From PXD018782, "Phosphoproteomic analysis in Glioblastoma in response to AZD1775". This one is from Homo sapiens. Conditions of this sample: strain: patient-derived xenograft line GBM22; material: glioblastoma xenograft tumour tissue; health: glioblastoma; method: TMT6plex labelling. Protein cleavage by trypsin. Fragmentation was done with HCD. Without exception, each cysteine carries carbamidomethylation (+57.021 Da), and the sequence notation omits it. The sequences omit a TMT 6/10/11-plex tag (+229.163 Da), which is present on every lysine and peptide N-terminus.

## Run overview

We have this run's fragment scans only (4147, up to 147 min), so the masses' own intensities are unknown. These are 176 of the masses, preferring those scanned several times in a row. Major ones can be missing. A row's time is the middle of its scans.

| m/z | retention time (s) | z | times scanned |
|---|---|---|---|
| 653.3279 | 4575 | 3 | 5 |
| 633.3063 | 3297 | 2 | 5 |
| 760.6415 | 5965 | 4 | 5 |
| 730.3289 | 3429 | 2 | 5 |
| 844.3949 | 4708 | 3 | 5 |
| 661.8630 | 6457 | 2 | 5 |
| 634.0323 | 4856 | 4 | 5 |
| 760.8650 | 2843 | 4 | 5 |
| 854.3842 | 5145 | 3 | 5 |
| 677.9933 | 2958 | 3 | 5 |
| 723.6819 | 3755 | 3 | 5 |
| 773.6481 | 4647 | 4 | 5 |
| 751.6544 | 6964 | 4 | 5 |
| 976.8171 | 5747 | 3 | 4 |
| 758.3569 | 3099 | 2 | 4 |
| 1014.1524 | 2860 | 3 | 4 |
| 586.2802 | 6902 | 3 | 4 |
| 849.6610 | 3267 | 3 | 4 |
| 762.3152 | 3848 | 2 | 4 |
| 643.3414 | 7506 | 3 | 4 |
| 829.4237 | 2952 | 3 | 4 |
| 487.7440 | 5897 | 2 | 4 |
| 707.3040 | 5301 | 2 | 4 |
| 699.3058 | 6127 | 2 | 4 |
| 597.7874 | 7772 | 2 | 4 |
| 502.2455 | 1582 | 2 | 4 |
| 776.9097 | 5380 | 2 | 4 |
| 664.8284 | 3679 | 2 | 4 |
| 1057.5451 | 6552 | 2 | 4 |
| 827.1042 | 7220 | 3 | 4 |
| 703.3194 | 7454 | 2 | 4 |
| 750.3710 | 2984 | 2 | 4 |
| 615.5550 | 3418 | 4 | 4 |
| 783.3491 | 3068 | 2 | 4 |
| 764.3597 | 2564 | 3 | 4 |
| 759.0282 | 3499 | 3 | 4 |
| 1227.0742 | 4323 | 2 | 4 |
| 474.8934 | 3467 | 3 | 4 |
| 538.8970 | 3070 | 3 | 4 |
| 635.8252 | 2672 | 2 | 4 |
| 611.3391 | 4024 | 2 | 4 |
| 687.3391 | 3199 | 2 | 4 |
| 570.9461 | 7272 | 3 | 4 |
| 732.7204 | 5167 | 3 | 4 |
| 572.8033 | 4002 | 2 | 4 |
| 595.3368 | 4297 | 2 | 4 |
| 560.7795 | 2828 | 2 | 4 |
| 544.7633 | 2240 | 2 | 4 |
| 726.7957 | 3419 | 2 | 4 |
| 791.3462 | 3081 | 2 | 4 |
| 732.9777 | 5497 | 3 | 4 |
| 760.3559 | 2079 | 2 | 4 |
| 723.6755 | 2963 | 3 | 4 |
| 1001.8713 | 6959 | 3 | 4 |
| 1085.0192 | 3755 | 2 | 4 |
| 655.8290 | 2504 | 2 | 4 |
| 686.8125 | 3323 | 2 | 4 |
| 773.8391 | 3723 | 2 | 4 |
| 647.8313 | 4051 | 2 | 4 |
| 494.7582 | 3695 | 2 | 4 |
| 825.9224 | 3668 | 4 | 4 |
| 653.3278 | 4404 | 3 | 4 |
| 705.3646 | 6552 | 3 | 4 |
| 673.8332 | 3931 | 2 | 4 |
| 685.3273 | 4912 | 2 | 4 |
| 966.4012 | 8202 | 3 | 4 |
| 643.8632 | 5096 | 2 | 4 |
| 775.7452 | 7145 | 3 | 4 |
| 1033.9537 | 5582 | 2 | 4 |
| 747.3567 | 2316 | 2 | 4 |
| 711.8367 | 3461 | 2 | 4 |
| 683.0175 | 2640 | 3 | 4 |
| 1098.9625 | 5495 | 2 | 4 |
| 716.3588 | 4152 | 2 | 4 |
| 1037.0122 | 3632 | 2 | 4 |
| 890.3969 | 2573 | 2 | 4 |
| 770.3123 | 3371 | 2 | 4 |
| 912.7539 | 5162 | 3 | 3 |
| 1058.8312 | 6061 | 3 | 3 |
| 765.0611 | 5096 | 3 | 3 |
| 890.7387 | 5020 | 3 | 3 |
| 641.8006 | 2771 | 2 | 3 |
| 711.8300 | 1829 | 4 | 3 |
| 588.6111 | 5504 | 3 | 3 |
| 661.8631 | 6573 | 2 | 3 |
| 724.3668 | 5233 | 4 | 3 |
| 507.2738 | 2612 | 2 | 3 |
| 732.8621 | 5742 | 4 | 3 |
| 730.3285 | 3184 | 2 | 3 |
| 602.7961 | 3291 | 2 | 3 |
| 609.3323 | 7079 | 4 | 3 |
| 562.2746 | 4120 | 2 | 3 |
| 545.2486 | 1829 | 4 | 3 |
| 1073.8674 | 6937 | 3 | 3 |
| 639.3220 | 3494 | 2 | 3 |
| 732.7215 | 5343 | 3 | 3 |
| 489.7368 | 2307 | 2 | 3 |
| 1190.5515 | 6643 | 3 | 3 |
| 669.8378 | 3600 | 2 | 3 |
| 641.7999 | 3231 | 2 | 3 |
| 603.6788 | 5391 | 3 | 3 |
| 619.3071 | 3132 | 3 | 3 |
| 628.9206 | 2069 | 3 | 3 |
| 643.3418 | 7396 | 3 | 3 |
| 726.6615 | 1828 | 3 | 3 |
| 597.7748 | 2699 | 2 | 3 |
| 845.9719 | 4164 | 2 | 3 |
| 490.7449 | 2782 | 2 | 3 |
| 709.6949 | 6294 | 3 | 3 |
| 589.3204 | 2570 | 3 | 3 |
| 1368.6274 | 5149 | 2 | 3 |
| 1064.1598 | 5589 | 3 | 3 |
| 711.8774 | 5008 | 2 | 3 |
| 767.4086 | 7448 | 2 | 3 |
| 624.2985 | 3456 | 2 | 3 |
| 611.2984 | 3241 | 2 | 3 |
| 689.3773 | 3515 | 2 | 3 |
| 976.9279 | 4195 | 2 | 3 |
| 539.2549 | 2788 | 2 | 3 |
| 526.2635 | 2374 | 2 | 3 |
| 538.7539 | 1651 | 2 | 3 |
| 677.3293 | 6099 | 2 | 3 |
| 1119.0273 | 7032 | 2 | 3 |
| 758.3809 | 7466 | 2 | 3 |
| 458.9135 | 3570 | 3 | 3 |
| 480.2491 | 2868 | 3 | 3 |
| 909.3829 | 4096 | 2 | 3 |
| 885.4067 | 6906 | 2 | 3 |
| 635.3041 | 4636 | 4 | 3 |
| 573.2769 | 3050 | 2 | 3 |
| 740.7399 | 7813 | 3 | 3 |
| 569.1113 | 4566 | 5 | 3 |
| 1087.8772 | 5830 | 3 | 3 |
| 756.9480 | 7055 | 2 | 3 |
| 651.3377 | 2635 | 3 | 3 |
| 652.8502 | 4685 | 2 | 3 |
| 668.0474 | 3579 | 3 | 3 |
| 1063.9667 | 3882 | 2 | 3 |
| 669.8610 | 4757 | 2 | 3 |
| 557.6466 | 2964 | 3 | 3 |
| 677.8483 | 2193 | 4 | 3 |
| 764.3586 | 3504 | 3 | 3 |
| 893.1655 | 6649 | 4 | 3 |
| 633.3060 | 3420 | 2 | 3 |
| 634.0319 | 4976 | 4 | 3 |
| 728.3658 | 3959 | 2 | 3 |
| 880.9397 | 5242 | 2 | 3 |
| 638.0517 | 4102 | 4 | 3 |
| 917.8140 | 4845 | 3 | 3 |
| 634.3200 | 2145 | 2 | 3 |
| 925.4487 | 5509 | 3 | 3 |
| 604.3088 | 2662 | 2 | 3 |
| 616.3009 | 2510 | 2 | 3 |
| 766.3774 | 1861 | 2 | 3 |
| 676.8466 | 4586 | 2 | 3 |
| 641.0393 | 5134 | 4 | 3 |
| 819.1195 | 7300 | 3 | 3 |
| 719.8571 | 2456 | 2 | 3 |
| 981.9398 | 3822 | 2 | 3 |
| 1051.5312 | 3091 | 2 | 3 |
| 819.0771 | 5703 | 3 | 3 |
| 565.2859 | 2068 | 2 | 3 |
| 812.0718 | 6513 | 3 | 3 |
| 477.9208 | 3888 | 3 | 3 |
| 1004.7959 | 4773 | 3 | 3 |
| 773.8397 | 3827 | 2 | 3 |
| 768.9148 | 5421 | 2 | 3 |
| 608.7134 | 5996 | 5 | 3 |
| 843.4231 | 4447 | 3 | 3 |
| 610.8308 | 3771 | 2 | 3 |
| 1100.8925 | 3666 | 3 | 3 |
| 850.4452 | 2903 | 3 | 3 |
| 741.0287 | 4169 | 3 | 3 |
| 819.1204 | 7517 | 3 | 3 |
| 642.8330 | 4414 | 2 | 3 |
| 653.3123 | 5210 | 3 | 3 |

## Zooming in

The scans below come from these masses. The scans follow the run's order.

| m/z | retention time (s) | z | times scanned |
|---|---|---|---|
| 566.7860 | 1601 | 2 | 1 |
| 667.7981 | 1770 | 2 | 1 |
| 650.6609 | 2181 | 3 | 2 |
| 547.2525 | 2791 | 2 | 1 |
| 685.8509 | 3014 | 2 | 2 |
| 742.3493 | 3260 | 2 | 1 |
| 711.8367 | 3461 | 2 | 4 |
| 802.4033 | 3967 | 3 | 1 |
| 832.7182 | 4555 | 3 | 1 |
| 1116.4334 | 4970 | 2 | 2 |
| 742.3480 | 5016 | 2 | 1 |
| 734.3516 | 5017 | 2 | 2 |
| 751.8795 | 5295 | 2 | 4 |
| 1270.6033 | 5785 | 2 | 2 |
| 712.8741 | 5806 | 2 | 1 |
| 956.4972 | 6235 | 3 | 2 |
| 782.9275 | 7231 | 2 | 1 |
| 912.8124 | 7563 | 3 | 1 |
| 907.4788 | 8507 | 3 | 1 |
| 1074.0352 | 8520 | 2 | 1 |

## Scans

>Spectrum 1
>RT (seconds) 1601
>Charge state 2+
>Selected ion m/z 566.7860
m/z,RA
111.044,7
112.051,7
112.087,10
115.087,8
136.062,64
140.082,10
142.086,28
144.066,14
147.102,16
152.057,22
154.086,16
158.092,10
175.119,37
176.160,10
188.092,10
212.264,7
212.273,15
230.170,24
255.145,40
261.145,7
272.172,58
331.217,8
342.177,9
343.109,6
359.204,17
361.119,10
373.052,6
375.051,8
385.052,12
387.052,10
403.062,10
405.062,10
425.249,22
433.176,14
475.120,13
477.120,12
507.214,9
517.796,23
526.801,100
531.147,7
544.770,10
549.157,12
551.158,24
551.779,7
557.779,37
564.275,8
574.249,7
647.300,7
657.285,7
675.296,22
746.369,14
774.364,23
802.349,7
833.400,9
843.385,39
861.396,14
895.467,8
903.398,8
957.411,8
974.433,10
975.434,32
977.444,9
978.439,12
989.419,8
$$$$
Sequences that fit:
  TY[Phospho]TVSPR [0.98]
Peaks accounted for: 272.172 (y2), 255.145 (y2-NH3), 843.385 (b5-H2O), 175.119 (y1), 557.779 (parent-H2O^2), 230.170 (cleaved tag), 774.364 (b4), 517.796 (parent-H3PO4^2), 675.296 (b3), 359.204 (y3), 861.396 (b5), 746.369 (a4), 158.092 (y1-NH3), 112.087 (imm R-NH3), 342.177 (y3-NH3), 833.400 (a5), 331.217 (b1), 657.285 (b3-H2O), 647.300 (a3), 802.349 (y6), 574.249 (b2)

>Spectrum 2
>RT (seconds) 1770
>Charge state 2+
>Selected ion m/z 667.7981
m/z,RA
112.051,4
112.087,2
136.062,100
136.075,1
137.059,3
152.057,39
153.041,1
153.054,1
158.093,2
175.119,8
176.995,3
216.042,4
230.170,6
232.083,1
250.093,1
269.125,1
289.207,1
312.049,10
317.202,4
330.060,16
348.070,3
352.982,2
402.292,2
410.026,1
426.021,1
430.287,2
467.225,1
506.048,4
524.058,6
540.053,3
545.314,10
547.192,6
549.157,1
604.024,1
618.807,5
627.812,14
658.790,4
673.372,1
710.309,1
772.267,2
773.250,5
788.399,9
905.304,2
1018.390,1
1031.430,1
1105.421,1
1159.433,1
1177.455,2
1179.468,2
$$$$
Sequences that fit:
  SIDQDY[Phospho]ER [0.99]
Peaks accounted for: 545.314 (b3), 788.399 (b5), 175.119 (y1), 547.192 (y3), 230.170 (cleaved tag), 773.250 (y5-NH3), 618.807 (parent-H3PO4^2), 658.790 (parent-H2O^2), 216.042 (imm Y(ph)), 317.202 (b1), 430.287 (b2), 772.267 (y5-H2O), 158.093 (y1-NH3), 112.087 (imm R-NH3), 905.304 (y6), 402.292 (a2), 673.372 (b4), 1031.430 (b6), 289.207 (a1), 136.075 (imm Y), 1018.390 (y7)

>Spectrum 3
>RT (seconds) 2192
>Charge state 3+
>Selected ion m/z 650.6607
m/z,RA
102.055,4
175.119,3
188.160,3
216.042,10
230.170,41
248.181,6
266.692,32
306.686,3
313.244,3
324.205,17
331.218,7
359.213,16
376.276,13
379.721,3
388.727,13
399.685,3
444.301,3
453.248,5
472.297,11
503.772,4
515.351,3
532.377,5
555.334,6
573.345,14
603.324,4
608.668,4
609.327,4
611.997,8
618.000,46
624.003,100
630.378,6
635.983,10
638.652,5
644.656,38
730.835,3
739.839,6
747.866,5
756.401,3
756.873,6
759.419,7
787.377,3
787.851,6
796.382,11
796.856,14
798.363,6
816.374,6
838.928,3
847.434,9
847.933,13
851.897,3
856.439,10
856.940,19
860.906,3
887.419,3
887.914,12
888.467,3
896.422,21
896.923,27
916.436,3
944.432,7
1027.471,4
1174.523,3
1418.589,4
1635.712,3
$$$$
Sequences that fit:
  ELTY[Phospho]QTEEDRK [0.99]
Peaks accounted for: 618.000 (parent-H3PO4^3), 230.170 (cleaved tag), 644.656 (parent-H2O^3), 266.692 (y2^2), 324.205 (y3^2), 359.213 (b1), 573.345 (b3), 376.276 (y1), 388.727 (y4^2), 796.382 (y10^2), 472.297 (b2), 216.042 (imm Y(ph)), 944.432 (b5), 759.419 (y4-NH3), 331.218 (a1), 787.851 (b10^2), 630.378 (y3-NH3), 816.374 (b4), 739.839 (y9^2), 555.334 (b3-H2O), 798.363 (b4-H2O), 532.377 (y2), 453.248 (y5^2), 1027.471 (b6-H2O), 102.055 (imm E), 503.772 (y6^2), 1418.589 (b9), 515.351 (y2-NH3), 888.467 (y5-NH3), 444.301 (a2), 1174.523 (b7), 787.377 (y10-H2O^2), 379.721 (y4-H2O^2), 916.436 (a5), 730.835 (y9-H2O^2)

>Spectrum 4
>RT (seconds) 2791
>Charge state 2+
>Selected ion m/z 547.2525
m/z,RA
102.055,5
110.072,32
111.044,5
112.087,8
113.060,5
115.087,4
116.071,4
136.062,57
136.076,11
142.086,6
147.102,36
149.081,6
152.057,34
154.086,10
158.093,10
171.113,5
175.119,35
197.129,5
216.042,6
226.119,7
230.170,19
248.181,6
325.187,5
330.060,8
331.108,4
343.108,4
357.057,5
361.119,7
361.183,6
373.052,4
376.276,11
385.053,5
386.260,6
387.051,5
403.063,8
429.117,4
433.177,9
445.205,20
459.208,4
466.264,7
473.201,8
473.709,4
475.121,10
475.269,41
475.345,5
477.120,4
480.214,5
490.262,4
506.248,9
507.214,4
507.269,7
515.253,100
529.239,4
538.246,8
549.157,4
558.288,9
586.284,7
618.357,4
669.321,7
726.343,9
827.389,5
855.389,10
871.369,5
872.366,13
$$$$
Sequences that fit: no peptide assigned

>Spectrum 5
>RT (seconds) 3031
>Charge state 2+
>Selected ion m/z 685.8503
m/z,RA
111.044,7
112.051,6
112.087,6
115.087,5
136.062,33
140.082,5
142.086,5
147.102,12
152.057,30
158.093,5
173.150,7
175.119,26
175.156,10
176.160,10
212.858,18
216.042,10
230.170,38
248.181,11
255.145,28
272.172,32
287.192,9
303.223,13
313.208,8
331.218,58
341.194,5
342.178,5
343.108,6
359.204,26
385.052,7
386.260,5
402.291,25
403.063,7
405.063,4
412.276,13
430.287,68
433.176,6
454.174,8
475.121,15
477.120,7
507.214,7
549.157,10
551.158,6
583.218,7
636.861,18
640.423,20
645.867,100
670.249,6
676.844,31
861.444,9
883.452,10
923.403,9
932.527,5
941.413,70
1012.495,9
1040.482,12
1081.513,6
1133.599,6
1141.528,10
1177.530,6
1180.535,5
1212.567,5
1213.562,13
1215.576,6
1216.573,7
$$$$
Sequences that fit:
  TVPLY[Phospho]ESPR [0.99]
Peaks accounted for: 941.413 (y7), 430.287 (b2), 331.218 (b1), 230.170 (cleaved tag), 272.172 (y2), 676.844 (parent-H2O^2), 255.145 (y2-NH3), 175.119 (y1), 359.204 (y3), 402.291 (a2), 640.423 (b4), 636.861 (parent-H3PO4^2), 412.276 (b2-H2O), 303.223 (a1), 1040.482 (y8), 216.042 (imm Y(ph)), 883.452 (b5), 1012.495 (b6), 923.403 (y7-H2O), 454.174 (int. PLY[Phospho]), 583.218 (int. PLY[Phospho]E), 112.087 (imm R-NH3), 670.249 (int. PLY[Phospho]ES), 1081.513 (b7-H2O), 158.093 (y1-NH3), 342.178 (y3-NH3), 341.194 (y3-H2O)

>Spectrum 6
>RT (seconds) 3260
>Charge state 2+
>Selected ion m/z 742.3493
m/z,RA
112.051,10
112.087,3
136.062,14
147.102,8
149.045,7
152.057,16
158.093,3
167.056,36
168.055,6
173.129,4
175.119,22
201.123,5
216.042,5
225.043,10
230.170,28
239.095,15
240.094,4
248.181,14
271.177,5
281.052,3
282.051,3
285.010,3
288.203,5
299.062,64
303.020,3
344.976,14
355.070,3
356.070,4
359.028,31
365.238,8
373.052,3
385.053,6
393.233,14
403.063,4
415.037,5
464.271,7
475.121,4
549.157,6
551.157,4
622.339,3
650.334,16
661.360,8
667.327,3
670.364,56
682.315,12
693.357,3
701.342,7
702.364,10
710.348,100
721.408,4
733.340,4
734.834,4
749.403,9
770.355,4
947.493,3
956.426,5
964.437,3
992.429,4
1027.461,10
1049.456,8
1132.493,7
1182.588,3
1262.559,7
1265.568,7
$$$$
Sequences that fit:
  YAGEVY[Phospho]GM[Oxidation]IR [0.99]
Peaks accounted for: 710.348 (parent-CH4SO^2), 230.170 (cleaved tag), 175.119 (y1), 650.334 (b4), 393.233 (b1), 1027.461 (y9-CH4SO), 749.403 (b5), 365.238 (a1), 1049.456 (b7), 1132.493 (b8-CH4SO), 464.271 (b2), 271.177 (y2-NH3), 288.203 (y2), 956.426 (y8-CH4SO), 216.042 (imm Y(ph)), 992.429 (b6), 733.340 (parent-H2O^2), 770.355 (y6-CH4SO), 721.408 (a5), 622.339 (a4), 112.087 (imm R-NH3), 158.093 (y1-NH3), 693.357 (parent-H3PO4^2), 964.437 (a6)

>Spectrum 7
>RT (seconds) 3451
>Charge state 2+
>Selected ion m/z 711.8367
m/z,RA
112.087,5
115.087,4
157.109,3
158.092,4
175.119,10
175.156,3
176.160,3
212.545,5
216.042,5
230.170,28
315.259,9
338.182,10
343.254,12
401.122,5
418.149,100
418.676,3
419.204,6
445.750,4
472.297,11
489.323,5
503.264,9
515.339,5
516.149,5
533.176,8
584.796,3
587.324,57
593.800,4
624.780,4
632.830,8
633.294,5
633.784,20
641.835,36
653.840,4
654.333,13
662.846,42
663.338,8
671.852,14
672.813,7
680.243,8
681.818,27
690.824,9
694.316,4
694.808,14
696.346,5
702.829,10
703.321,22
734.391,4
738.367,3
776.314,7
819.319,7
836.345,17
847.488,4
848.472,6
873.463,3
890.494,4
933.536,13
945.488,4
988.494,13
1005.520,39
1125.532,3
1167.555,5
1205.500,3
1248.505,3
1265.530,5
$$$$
Sequences that fit:
  LEDFRDY[Phospho]R [0.99]
Peaks accounted for: 418.149 (y2), 587.324 (b3), 662.846 (parent-H3PO4^2), 1005.520 (b6), 230.170 (cleaved tag), 703.321 (parent-NH3^2), 836.345 (y5), 988.494 (b6-NH3), 343.254 (b1), 472.297 (b2), 175.119 (y1), 702.829 (parent-H2O^2), 315.259 (a1), 503.264 (b6^2), 533.176 (y3), 819.319 (y5-NH3), 419.204 (int. DFR), 112.087 (imm R-NH3), 216.042 (imm Y(ph)), 401.122 (y2-NH3), 516.149 (y3-NH3), 734.391 (b4), 158.092 (y1-NH3), 624.780 (b7^2), 890.494 (b5), 445.750 (b5^2), 418.676 (y5^2), 873.463 (b5-NH3), 157.109 (y1-H2O)

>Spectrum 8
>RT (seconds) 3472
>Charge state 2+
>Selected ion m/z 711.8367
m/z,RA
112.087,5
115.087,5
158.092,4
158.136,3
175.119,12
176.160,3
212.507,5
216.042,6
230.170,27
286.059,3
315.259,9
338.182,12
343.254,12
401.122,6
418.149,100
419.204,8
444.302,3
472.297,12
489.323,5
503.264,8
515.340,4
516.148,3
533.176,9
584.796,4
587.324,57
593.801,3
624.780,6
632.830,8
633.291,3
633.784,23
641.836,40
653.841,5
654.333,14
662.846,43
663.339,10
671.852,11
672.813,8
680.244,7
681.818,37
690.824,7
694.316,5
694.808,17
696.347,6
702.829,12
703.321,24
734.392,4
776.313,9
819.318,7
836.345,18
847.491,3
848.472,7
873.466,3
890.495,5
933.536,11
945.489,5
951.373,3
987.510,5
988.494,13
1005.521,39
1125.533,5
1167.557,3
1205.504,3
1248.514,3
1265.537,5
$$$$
Same precursor as scan 7 and at about the same time. The peaks in common include that scan's b5, b6, b6^2, b7^2, y1, y2, y3 and y5.
Sequences that fit:
  LEDFRDY[Phospho]R [0.99]
Peaks accounted for: 418.149 (y2), 587.324 (b3), 662.846 (parent-H3PO4^2), 1005.521 (b6), 230.170 (cleaved tag), 703.321 (parent-NH3^2), 836.345 (y5), 988.494 (b6-NH3), 472.297 (b2), 175.119 (y1), 702.829 (parent-H2O^2), 343.254 (b1), 533.176 (y3), 315.259 (a1), 503.264 (b6^2), 419.204 (int. DFR), 819.318 (y5-NH3), 624.780 (b7^2), 216.042 (imm Y(ph)), 401.122 (y2-NH3), 112.087 (imm R-NH3), 890.495 (b5), 987.510 (b6-H2O), 734.392 (b4), 158.092 (y1-NH3), 516.148 (y3-NH3), 951.373 (y6), 444.302 (a2), 873.466 (b5-NH3)

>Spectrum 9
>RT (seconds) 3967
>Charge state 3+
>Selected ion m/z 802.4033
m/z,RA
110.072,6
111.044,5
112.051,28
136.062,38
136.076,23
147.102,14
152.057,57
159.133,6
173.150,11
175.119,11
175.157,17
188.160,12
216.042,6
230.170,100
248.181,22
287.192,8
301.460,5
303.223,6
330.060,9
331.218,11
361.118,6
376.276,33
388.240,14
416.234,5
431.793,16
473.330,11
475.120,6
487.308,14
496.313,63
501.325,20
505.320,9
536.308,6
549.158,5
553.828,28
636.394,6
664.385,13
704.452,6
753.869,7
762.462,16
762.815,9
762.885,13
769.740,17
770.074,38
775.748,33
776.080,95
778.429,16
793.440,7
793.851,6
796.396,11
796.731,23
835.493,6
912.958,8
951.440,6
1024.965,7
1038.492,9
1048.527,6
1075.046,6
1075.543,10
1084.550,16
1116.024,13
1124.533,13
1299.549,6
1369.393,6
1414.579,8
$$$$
Sequences that fit:
  TGLYNYY[Phospho]DDEKEK [0.55]
  TGLYNY[Phospho]YDDEKEK [0.45]
Positional isomers that this scan does not fully resolve.
Peaks accounted for (top candidate): 230.170 (cleaved tag), 496.313 (y4^2), 770.074 (parent-H3PO4^3+i), 376.276 (y1), 553.828 (y5^2), 136.076 (imm Y), 796.731 (parent-NH3^3), 501.325 (b3), 769.740 (parent-H3PO4^3), 431.793 (y3^2), 778.429 (b5), 388.240 (b2), 487.308 (y2-H2O), 664.385 (b4), 331.218 (b1), 796.396 (parent-H2O^3), 473.330 (a3), 505.320 (y2), 1414.579 (b9), 1299.549 (b8), 216.042 (imm Y(ph)), 303.223 (a1), 636.394 (a4)

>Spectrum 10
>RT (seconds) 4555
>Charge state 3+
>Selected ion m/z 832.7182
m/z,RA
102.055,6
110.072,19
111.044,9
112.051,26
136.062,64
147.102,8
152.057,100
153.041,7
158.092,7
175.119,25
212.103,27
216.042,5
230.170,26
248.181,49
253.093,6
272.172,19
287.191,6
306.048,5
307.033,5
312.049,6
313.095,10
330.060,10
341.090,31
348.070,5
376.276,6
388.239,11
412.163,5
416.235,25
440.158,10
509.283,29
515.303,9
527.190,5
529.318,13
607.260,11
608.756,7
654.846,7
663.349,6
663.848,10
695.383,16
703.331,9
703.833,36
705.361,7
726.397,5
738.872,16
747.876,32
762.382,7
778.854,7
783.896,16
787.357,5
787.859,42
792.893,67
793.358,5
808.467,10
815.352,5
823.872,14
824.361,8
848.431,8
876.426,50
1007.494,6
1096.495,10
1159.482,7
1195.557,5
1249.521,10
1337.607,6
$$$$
Sequences that fit:
  TSASEGNPY[Phospho]VSSTLSVPAS[Phospho]PR [0.85]
  anything else [0.15]
Peaks accounted for: 876.426 (b7), 509.283 (y5-H3PO4), 230.170 (cleaved tag), 175.119 (y1), 272.172 (y2), 695.383 (y7-H3PO4), 607.260 (y5), 808.467 (y8-H3PO4), 848.431 (a7), 705.361 (b5), 158.092 (y1-NH3), 762.382 (b6), 1007.494 (y9), 102.055 (imm E), 793.358 (y7), 216.042 (imm Y(ph))

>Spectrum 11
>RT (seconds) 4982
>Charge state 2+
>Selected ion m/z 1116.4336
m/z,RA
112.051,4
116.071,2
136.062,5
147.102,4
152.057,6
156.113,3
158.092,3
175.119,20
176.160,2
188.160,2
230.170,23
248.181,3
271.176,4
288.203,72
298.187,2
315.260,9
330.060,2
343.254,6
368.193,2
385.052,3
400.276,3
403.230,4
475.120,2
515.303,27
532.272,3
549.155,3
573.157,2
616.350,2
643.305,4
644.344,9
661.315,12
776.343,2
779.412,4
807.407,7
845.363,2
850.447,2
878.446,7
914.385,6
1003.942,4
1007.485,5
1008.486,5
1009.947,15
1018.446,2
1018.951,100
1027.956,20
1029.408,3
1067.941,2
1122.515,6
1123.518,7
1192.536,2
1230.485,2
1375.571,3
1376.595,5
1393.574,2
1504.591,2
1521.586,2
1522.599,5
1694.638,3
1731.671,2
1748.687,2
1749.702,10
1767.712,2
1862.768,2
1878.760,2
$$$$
Sequences that fit:
  IGDEYAEDS[Phospho]S[Phospho]DEEDIR [0.99]
Peaks accounted for: 288.203 (y2), 515.303 (b3), 230.170 (cleaved tag), 175.119 (y1), 661.315 (y5), 644.344 (b4), 315.260 (a1), 878.446 (b6), 807.407 (b5), 1123.518 (b8+i), 343.254 (b1), 1122.515 (b8), 1008.486 (b7+i), 1007.485 (b7), 643.305 (y5-H2O), 271.176 (y2-NH3), 779.412 (a5), 403.230 (y3), 158.092 (y1-NH3), 400.276 (b2), 532.272 (y4), 616.350 (a4), 776.343 (y6), 850.447 (a6), 845.363 (y7-H3PO4)

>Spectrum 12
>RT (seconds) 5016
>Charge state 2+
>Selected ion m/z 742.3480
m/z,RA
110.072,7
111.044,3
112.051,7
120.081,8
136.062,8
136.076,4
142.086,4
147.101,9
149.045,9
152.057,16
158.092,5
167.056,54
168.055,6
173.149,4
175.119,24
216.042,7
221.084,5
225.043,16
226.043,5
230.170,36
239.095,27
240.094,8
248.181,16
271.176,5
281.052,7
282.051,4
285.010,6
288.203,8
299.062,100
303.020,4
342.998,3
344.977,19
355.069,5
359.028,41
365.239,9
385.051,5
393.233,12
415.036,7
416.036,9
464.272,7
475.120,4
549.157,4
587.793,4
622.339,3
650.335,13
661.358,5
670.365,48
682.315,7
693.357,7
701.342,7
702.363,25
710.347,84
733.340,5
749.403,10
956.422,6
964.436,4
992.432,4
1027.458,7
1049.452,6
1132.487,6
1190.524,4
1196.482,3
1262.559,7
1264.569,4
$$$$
The same precursor as scan 6, but 29 min later. The peaks in common include scan 6's b1, b2, b4, b5, b6, b7, y1 and y2.
Sequences that fit:
  YAGEVY[Phospho]GM[Oxidation]IR [0.90]
Peaks accounted for: 710.347 (parent-CH4SO^2), 230.170 (cleaved tag), 175.119 (y1), 650.335 (b4), 393.233 (b1), 749.403 (b5), 365.239 (a1), 288.203 (y2), 216.042 (imm Y(ph)), 464.272 (b2), 1027.458 (y9-CH4SO), 693.357 (parent-H3PO4^2), 1049.452 (b7), 1132.487 (b8-CH4SO), 956.422 (y8-CH4SO), 271.176 (y2-NH3), 733.340 (parent-H2O^2), 158.092 (y1-NH3), 136.076 (imm Y), 992.432 (b6), 964.436 (a6), 1196.482 (b8), 622.339 (a4)

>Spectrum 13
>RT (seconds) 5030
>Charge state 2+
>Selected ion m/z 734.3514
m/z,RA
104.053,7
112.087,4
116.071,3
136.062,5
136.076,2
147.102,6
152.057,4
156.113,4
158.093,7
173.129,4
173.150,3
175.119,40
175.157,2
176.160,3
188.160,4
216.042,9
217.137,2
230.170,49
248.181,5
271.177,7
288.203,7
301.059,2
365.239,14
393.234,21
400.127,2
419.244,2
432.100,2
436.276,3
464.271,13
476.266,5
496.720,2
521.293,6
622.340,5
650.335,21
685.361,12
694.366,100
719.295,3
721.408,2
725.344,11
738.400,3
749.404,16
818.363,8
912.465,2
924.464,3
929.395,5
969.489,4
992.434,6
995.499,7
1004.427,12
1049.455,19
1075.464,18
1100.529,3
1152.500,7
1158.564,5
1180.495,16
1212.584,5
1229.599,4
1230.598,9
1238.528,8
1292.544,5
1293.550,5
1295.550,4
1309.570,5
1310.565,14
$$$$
Relative to scan 12, the neutral mass is about 15.99 Da lighter. Shared peaks include that scan's b1, b2, b4, b5, b6, b7, y1 and y2. Moved by the same mass: that scan's b8 to 1180.495.
Sequences that fit:
  YAGEVY[Phospho]GMIR [0.99]
Peaks accounted for: 230.170 (cleaved tag), 175.119 (y1), 650.335 (b4), 393.234 (b1), 1049.455 (b7), 1075.464 (y9), 749.404 (b5), 1180.495 (b8), 365.239 (a1), 464.271 (b2), 685.361 (parent-H3PO4^2), 1004.427 (y8), 725.344 (parent-H2O^2), 216.042 (imm Y(ph)), 818.363 (y6), 1152.500 (a8), 271.177 (y2-NH3), 288.203 (y2), 104.053 (imm M), 158.093 (y1-NH3), 992.434 (b6), 521.293 (b3), 622.340 (a4), 476.266 (y4), 929.395 (y7-H2O), 112.087 (imm R-NH3), 436.276 (a2), 719.295 (y5), 136.076 (imm Y), 721.408 (a5), 432.100 (int. Y[Phospho]GM), 419.244 (y3), 301.059 (int. Y[Phospho]G), 400.127 (int. VY[Phospho]G)

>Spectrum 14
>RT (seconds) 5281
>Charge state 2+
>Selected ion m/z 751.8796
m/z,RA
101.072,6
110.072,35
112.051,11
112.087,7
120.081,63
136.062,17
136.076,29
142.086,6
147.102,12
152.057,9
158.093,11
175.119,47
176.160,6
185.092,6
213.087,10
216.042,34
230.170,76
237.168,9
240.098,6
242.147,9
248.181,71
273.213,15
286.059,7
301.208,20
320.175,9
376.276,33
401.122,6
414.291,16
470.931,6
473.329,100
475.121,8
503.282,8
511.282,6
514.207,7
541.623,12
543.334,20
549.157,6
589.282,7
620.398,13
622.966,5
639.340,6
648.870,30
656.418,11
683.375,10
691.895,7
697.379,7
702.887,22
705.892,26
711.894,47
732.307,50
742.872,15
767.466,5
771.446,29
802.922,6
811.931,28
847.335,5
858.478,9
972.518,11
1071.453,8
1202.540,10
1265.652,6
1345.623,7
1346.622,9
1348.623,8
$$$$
Sequences that fit:
  ALELDSNLY[Phospho]R [0.99]
Peaks accounted for: 230.170 (cleaved tag), 732.307 (y5), 175.119 (y1), 216.042 (imm Y(ph)), 771.446 (b5), 136.076 (imm Y), 702.887 (parent-H3PO4^2), 543.334 (b3), 301.208 (b1), 414.291 (b2), 742.872 (parent-H2O^2), 273.213 (a1), 656.418 (b4), 158.093 (y1-NH3), 972.518 (b7), 1202.540 (y9), 858.478 (b6), 1071.453 (y8-H2O), 112.087 (imm R-NH3), 514.207 (y3-NH3), 401.122 (y2-NH3), 847.335 (y6)

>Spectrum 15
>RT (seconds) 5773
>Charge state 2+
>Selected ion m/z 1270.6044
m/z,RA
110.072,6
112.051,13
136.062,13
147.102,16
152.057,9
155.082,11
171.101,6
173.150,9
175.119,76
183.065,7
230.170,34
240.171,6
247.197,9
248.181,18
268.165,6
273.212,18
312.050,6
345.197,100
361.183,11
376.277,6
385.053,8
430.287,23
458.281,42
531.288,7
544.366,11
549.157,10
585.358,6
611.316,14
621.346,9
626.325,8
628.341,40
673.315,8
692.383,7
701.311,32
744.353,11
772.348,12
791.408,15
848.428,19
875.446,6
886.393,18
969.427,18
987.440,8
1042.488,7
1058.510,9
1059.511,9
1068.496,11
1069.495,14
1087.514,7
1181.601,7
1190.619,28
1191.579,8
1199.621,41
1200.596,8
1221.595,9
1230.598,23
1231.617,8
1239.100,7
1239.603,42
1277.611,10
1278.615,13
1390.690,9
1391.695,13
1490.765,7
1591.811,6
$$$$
Sequences that fit:
  DLY[Phospho]ANTVLSGGTTM[Oxidation]YPGIADR [0.99]
Peaks accounted for: 345.197 (b1), 175.119 (y1), 458.281 (b2), 628.341 (y6), 230.170 (cleaved tag), 701.311 (b3), 430.287 (a2), 886.393 (b5), 969.427 (b6-H2O), 791.408 (y7), 611.316 (y6-NH3), 1069.495 (b7-H2O+i), 1278.615 (y13-CH4SO+i), 1391.695 (y14-CH4SO+i), 772.348 (b4), 361.183 (y3), 744.353 (a4), 1068.496 (b7-H2O), 155.082 (int. PG), 1277.611 (y13-CH4SO), 1390.690 (y14-CH4SO), 987.440 (b6), 673.315 (a3), 531.288 (y5), 268.165 (int. PGI)

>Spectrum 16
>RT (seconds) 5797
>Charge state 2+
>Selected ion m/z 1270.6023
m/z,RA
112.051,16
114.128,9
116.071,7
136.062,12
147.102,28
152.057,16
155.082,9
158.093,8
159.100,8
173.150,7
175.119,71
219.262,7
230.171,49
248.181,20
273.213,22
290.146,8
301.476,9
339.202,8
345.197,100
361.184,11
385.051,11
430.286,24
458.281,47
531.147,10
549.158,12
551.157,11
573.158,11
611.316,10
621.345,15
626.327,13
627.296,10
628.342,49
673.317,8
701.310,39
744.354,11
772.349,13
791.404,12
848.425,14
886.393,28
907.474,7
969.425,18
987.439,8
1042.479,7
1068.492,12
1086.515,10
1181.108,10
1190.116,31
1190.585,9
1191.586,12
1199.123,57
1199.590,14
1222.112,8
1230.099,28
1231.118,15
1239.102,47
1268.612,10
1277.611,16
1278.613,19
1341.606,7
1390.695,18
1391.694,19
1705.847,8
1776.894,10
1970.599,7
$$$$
The same precursor as scan 15 and at about the same time. Shared peaks include that scan's b3, b4, b5, b6, y1, y3, y6 and y7.
Sequences that fit:
  DLY[Phospho]ANTVLSGGTTM[Oxidation]YPGIADR [0.99]
Peaks accounted for: 345.197 (b1), 175.119 (y1), 230.171 (cleaved tag), 628.342 (y6), 458.281 (b2), 701.310 (b3), 886.393 (b5), 430.286 (a2), 1278.613 (y13-CH4SO+i), 1391.694 (y14-CH4SO+i), 1390.695 (y14-CH4SO), 969.425 (b6-H2O), 1277.611 (y13-CH4SO), 1199.590 (b8), 772.349 (b4), 1191.586 (y12-CH4SO+i), 1068.492 (b7-H2O), 791.404 (y7), 361.184 (y3), 744.354 (a4), 1268.612 (b9-H2O), 611.316 (y6-NH3), 1086.515 (b7), 155.082 (int. PG), 1190.585 (y12-CH4SO), 158.093 (y1-NH3), 987.439 (b6), 673.317 (a3), 339.202 (int. PGIA), 290.146 (y2), 1341.606 (y13)

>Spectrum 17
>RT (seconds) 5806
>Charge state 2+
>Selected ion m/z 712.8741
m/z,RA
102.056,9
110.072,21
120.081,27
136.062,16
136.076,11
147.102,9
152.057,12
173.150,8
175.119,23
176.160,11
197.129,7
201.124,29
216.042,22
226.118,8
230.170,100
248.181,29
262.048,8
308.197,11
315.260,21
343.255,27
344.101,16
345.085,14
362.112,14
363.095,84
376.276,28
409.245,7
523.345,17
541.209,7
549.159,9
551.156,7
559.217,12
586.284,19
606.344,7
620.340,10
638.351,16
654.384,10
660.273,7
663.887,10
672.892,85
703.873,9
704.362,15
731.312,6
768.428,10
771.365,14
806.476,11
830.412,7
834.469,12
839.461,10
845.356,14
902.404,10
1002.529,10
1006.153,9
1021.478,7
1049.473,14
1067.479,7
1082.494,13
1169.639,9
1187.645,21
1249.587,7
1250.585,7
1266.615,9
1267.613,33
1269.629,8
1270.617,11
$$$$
Sequences that fit:
  IY[Phospho]ANMFK [0.99]
Peaks accounted for: 230.170 (cleaved tag), 376.276 (y1), 343.255 (b1), 120.081 (imm F), 216.042 (imm Y(ph)), 315.260 (a1), 586.284 (b2), 523.345 (y2), 704.362 (parent-NH3^2), 771.365 (b4), 1049.473 (b6), 1082.494 (y6), 136.076 (imm Y), 654.384 (y3), 902.404 (b5), 768.428 (y4), 839.461 (y5), 663.887 (parent-H3PO4^2), 703.873 (parent-H2O^2), 1021.478 (a6)

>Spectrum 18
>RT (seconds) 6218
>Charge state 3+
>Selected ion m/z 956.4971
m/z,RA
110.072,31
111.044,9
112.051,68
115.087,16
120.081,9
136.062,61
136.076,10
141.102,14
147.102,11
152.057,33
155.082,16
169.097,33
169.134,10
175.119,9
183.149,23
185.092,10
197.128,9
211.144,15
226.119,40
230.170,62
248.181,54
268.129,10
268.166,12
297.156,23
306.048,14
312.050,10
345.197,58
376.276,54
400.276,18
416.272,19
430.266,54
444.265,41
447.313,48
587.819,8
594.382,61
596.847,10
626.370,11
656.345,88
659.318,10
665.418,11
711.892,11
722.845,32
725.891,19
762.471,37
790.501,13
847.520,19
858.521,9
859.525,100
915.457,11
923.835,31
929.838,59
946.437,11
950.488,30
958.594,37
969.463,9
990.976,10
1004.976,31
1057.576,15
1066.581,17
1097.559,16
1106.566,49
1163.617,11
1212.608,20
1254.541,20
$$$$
Sequences that fit:
  DVPDGPLLREETY[Phospho]DVPPAFAK [0.95]
Peaks accounted for: 859.525 (y6), 656.345 (b4), 230.170 (cleaved tag), 594.382 (y3), 345.197 (b1), 376.276 (y1), 430.266 (y6^2), 1106.566 (y17^2), 447.313 (y2), 444.265 (b2), 762.471 (y5), 958.594 (y7), 169.097 (int. PA), 1004.976 (b15^2), 923.835 (parent-H3PO4^3), 950.488 (parent-H2O^3), 183.149 (int. PL-CO), 1212.608 (y19^2), 416.272 (a2), 725.891 (b11^2), 155.082 (int. GP), 1097.559 (y17-H2O^2), 211.144 (int. PL), 141.102 (int. PA-CO), 268.166 (int. GPL), 665.418 (y4), 946.437 (b14-H2O^2), 169.134 (int. VP-CO), 136.076 (imm Y), 596.847 (b9^2), 197.128 (int. VP), 120.081 (imm F)

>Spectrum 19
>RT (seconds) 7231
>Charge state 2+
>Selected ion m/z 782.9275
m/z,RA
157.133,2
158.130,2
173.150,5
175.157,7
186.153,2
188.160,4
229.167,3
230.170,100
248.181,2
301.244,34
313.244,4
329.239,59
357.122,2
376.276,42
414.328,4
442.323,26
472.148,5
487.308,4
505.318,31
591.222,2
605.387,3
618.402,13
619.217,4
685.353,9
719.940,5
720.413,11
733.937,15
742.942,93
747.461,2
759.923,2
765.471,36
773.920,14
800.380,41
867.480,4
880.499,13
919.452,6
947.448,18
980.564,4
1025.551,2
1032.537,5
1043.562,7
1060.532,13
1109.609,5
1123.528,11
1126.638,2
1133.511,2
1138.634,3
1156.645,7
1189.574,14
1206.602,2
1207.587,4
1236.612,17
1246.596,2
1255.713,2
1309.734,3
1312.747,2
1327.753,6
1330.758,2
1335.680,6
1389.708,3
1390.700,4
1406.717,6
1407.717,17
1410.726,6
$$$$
Sequences that fit:
  VIY[Phospho]DFIEK [0.99]
Peaks accounted for: 230.170 (cleaved tag), 329.239 (b1), 376.276 (y1), 800.380 (b4), 765.471 (y4), 301.244 (a1), 505.318 (y2), 442.323 (b2), 947.448 (b5), 1236.612 (y7), 733.937 (parent-H3PO4^2), 773.920 (parent-H2O^2), 1189.574 (b7), 1060.532 (b6), 618.402 (y3), 880.499 (y5), 1123.528 (y6), 685.353 (b3), 919.452 (a5), 1032.537 (a6), 472.148 (int. IY[Phospho]D), 414.328 (a2), 487.308 (y2-H2O), 619.217 (int. IY[Phospho]DF), 357.122 (int. IY[Phospho]), 747.461 (y4-H2O)

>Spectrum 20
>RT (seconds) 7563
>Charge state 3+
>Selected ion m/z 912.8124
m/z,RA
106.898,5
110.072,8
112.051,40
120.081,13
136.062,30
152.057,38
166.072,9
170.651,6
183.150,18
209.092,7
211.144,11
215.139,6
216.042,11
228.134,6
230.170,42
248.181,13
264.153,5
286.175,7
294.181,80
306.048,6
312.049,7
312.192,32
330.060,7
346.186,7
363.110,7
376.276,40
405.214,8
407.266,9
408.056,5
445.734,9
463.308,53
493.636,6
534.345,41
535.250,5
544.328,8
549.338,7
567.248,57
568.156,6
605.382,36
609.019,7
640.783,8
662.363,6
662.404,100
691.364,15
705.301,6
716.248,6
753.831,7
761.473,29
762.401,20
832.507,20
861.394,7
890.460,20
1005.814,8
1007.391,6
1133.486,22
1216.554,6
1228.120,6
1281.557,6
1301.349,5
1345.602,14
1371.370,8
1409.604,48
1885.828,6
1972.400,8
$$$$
Sequences that fit:
  VSQM[Oxidation]AQY[Phospho]FEPLTLAAVGAASK [0.99]
Peaks accounted for: 662.404 (y5), 294.181 (int. PLT-H2O), 463.308 (y2), 1409.604 (b9), 230.170 (cleaved tag), 534.345 (y3), 376.276 (y1), 605.382 (y4), 312.192 (int. PLT), 761.473 (y6), 1133.486 (b7), 762.401 (b5), 832.507 (y7), 890.460 (b6), 183.150 (int. PL-CO), 691.364 (b4), 1345.602 (b9-CH4SO), 120.081 (imm F), 216.042 (imm Y(ph)), 211.144 (int. PL), 544.328 (b3), 286.175 (int. TLA), 1216.554 (b8-CH4SO), 215.139 (int. LT), 228.134 (int. AVG)

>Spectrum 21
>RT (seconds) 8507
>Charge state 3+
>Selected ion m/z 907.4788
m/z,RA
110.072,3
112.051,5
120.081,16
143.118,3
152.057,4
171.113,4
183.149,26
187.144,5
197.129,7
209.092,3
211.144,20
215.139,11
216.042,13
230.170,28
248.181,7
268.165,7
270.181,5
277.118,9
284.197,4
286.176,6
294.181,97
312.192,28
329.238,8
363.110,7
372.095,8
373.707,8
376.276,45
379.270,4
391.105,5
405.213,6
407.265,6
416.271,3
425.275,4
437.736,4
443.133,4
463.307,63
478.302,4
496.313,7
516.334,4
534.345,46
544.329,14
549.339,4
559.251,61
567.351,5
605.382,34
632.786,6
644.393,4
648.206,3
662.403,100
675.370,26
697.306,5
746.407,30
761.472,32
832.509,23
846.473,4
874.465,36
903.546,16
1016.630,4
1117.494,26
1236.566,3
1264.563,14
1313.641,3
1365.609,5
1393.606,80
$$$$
Against scan 20, this peptide measures about 16.00 Da lighter. The peaks in common include scan 20's b3, y1, y2, y3, y4, y5, y6 and y7. Shifted by that mass: that scan's b4 to 675.370, b5 to 746.407, b6 to 874.465, b7 to 1117.494, b9 to 1393.606.
Sequences that fit:
  VSQMAQY[Phospho]FEPLTLAAVGAASK [0.99]
Peaks accounted for: 662.403 (y5), 294.181 (int. PLT-H2O), 1393.606 (b9), 463.307 (y2), 534.345 (y3), 376.276 (y1), 874.465 (b6), 605.382 (y4), 761.472 (y6), 746.407 (b5), 312.192 (int. PLT), 230.170 (cleaved tag), 183.149 (int. PL-CO), 1117.494 (b7), 675.370 (b4), 832.509 (y7), 211.144 (int. PL), 903.546 (y8), 120.081 (imm F), 544.329 (b3), 1264.563 (b8), 216.042 (imm Y(ph)), 215.139 (int. LT), 277.118 (int. FE), 372.095 (int. QY[Phospho]), 329.238 (b1), 363.110 (int. Y[Phospho]F-CO), 496.313 (int. PLTLA), 197.129 (int. LT-H2O), 268.165 (int. TLA-H2O), 286.176 (int. TLA), 187.144 (int. LT-CO), 391.105 (int. Y[Phospho]F), 567.351 (int. PLTLAA), 1365.609 (a9), 425.275 (int. PLTL), 644.393 (y5-H2O), 1016.630 (y9), 516.334 (a3), 846.473 (a6), 443.133 (int. AQY[Phospho]), 171.113 (int. AV), 416.271 (b2), 648.206 (int. QY[Phospho]FE), 143.118 (int. AV-CO), 1236.566 (a8)

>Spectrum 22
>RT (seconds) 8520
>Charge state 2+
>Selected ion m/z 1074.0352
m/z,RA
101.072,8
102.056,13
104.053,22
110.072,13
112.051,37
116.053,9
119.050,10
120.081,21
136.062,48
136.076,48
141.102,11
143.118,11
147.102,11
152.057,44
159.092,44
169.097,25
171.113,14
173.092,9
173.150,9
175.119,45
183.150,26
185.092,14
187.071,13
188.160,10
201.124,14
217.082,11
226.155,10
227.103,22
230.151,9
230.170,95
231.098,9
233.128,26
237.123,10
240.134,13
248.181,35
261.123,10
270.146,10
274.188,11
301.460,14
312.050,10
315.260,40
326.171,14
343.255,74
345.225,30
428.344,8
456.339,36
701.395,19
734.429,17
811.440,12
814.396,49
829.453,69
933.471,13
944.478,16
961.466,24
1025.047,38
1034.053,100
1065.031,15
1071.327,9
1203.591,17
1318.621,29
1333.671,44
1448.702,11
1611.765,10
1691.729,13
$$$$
Sequences that fit:
  LIY[Phospho]DFIEDQGGLEAVR [0.99]
Peaks accounted for: 230.170 (cleaved tag), 343.255 (b1), 829.453 (y8), 814.396 (b4), 136.076 (imm Y), 175.119 (y1), 1333.671 (y12), 315.260 (a1), 1025.047 (parent-H3PO4^2), 456.339 (b2), 345.225 (y3), 1318.621 (b8), 961.466 (b5), 120.081 (imm F), 701.395 (y7), 1203.591 (b7), 944.478 (y9), 1065.031 (parent-H2O^2), 171.113 (int. GL), 102.056 (imm E), 1691.729 (y14), 933.471 (a5), 811.440 (y8-H2O), 143.118 (int. GL-CO), 274.188 (y2), 1448.702 (y13), 101.072 (imm Q), 428.344 (a2)

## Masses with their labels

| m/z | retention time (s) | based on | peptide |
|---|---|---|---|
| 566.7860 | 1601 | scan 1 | TY[Phospho]TVSPR |
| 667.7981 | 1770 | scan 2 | SIDQDY[Phospho]ER |
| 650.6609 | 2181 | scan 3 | ELTY[Phospho]QTEEDRK |
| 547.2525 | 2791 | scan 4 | unassigned |
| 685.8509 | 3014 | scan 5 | TVPLY[Phospho]ESPR |
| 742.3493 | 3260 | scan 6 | YAGEVY[Phospho]GM[Oxidation]IR |
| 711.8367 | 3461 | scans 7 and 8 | LEDFRDY[Phospho]R |
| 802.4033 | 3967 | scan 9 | TGLYNYY[Phospho]DDEKEK (site uncertain) |
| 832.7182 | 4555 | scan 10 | TSASEGNPY[Phospho]VSSTLSVPAS[Phospho]PR |
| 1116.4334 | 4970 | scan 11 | IGDEYAEDS[Phospho]S[Phospho]DEEDIR |
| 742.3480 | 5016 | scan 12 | YAGEVY[Phospho]GM[Oxidation]IR |
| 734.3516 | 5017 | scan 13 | YAGEVY[Phospho]GMIR |
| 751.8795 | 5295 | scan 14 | ALELDSNLY[Phospho]R |
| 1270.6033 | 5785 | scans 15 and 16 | DLY[Phospho]ANTVLSGGTTM[Oxidation]YPGIADR |
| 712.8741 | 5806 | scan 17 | IY[Phospho]ANMFK |
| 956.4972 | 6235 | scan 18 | DVPDGPLLREETY[Phospho]DVPPAFAK |
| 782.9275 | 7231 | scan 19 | VIY[Phospho]DFIEK |
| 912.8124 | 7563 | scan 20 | VSQM[Oxidation]AQY[Phospho]FEPLTLAAVGAASK |
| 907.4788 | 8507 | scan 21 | VSQMAQY[Phospho]FEPLTLAAVGAASK |
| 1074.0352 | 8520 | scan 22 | LIY[Phospho]DFIEDQGGLEAVR |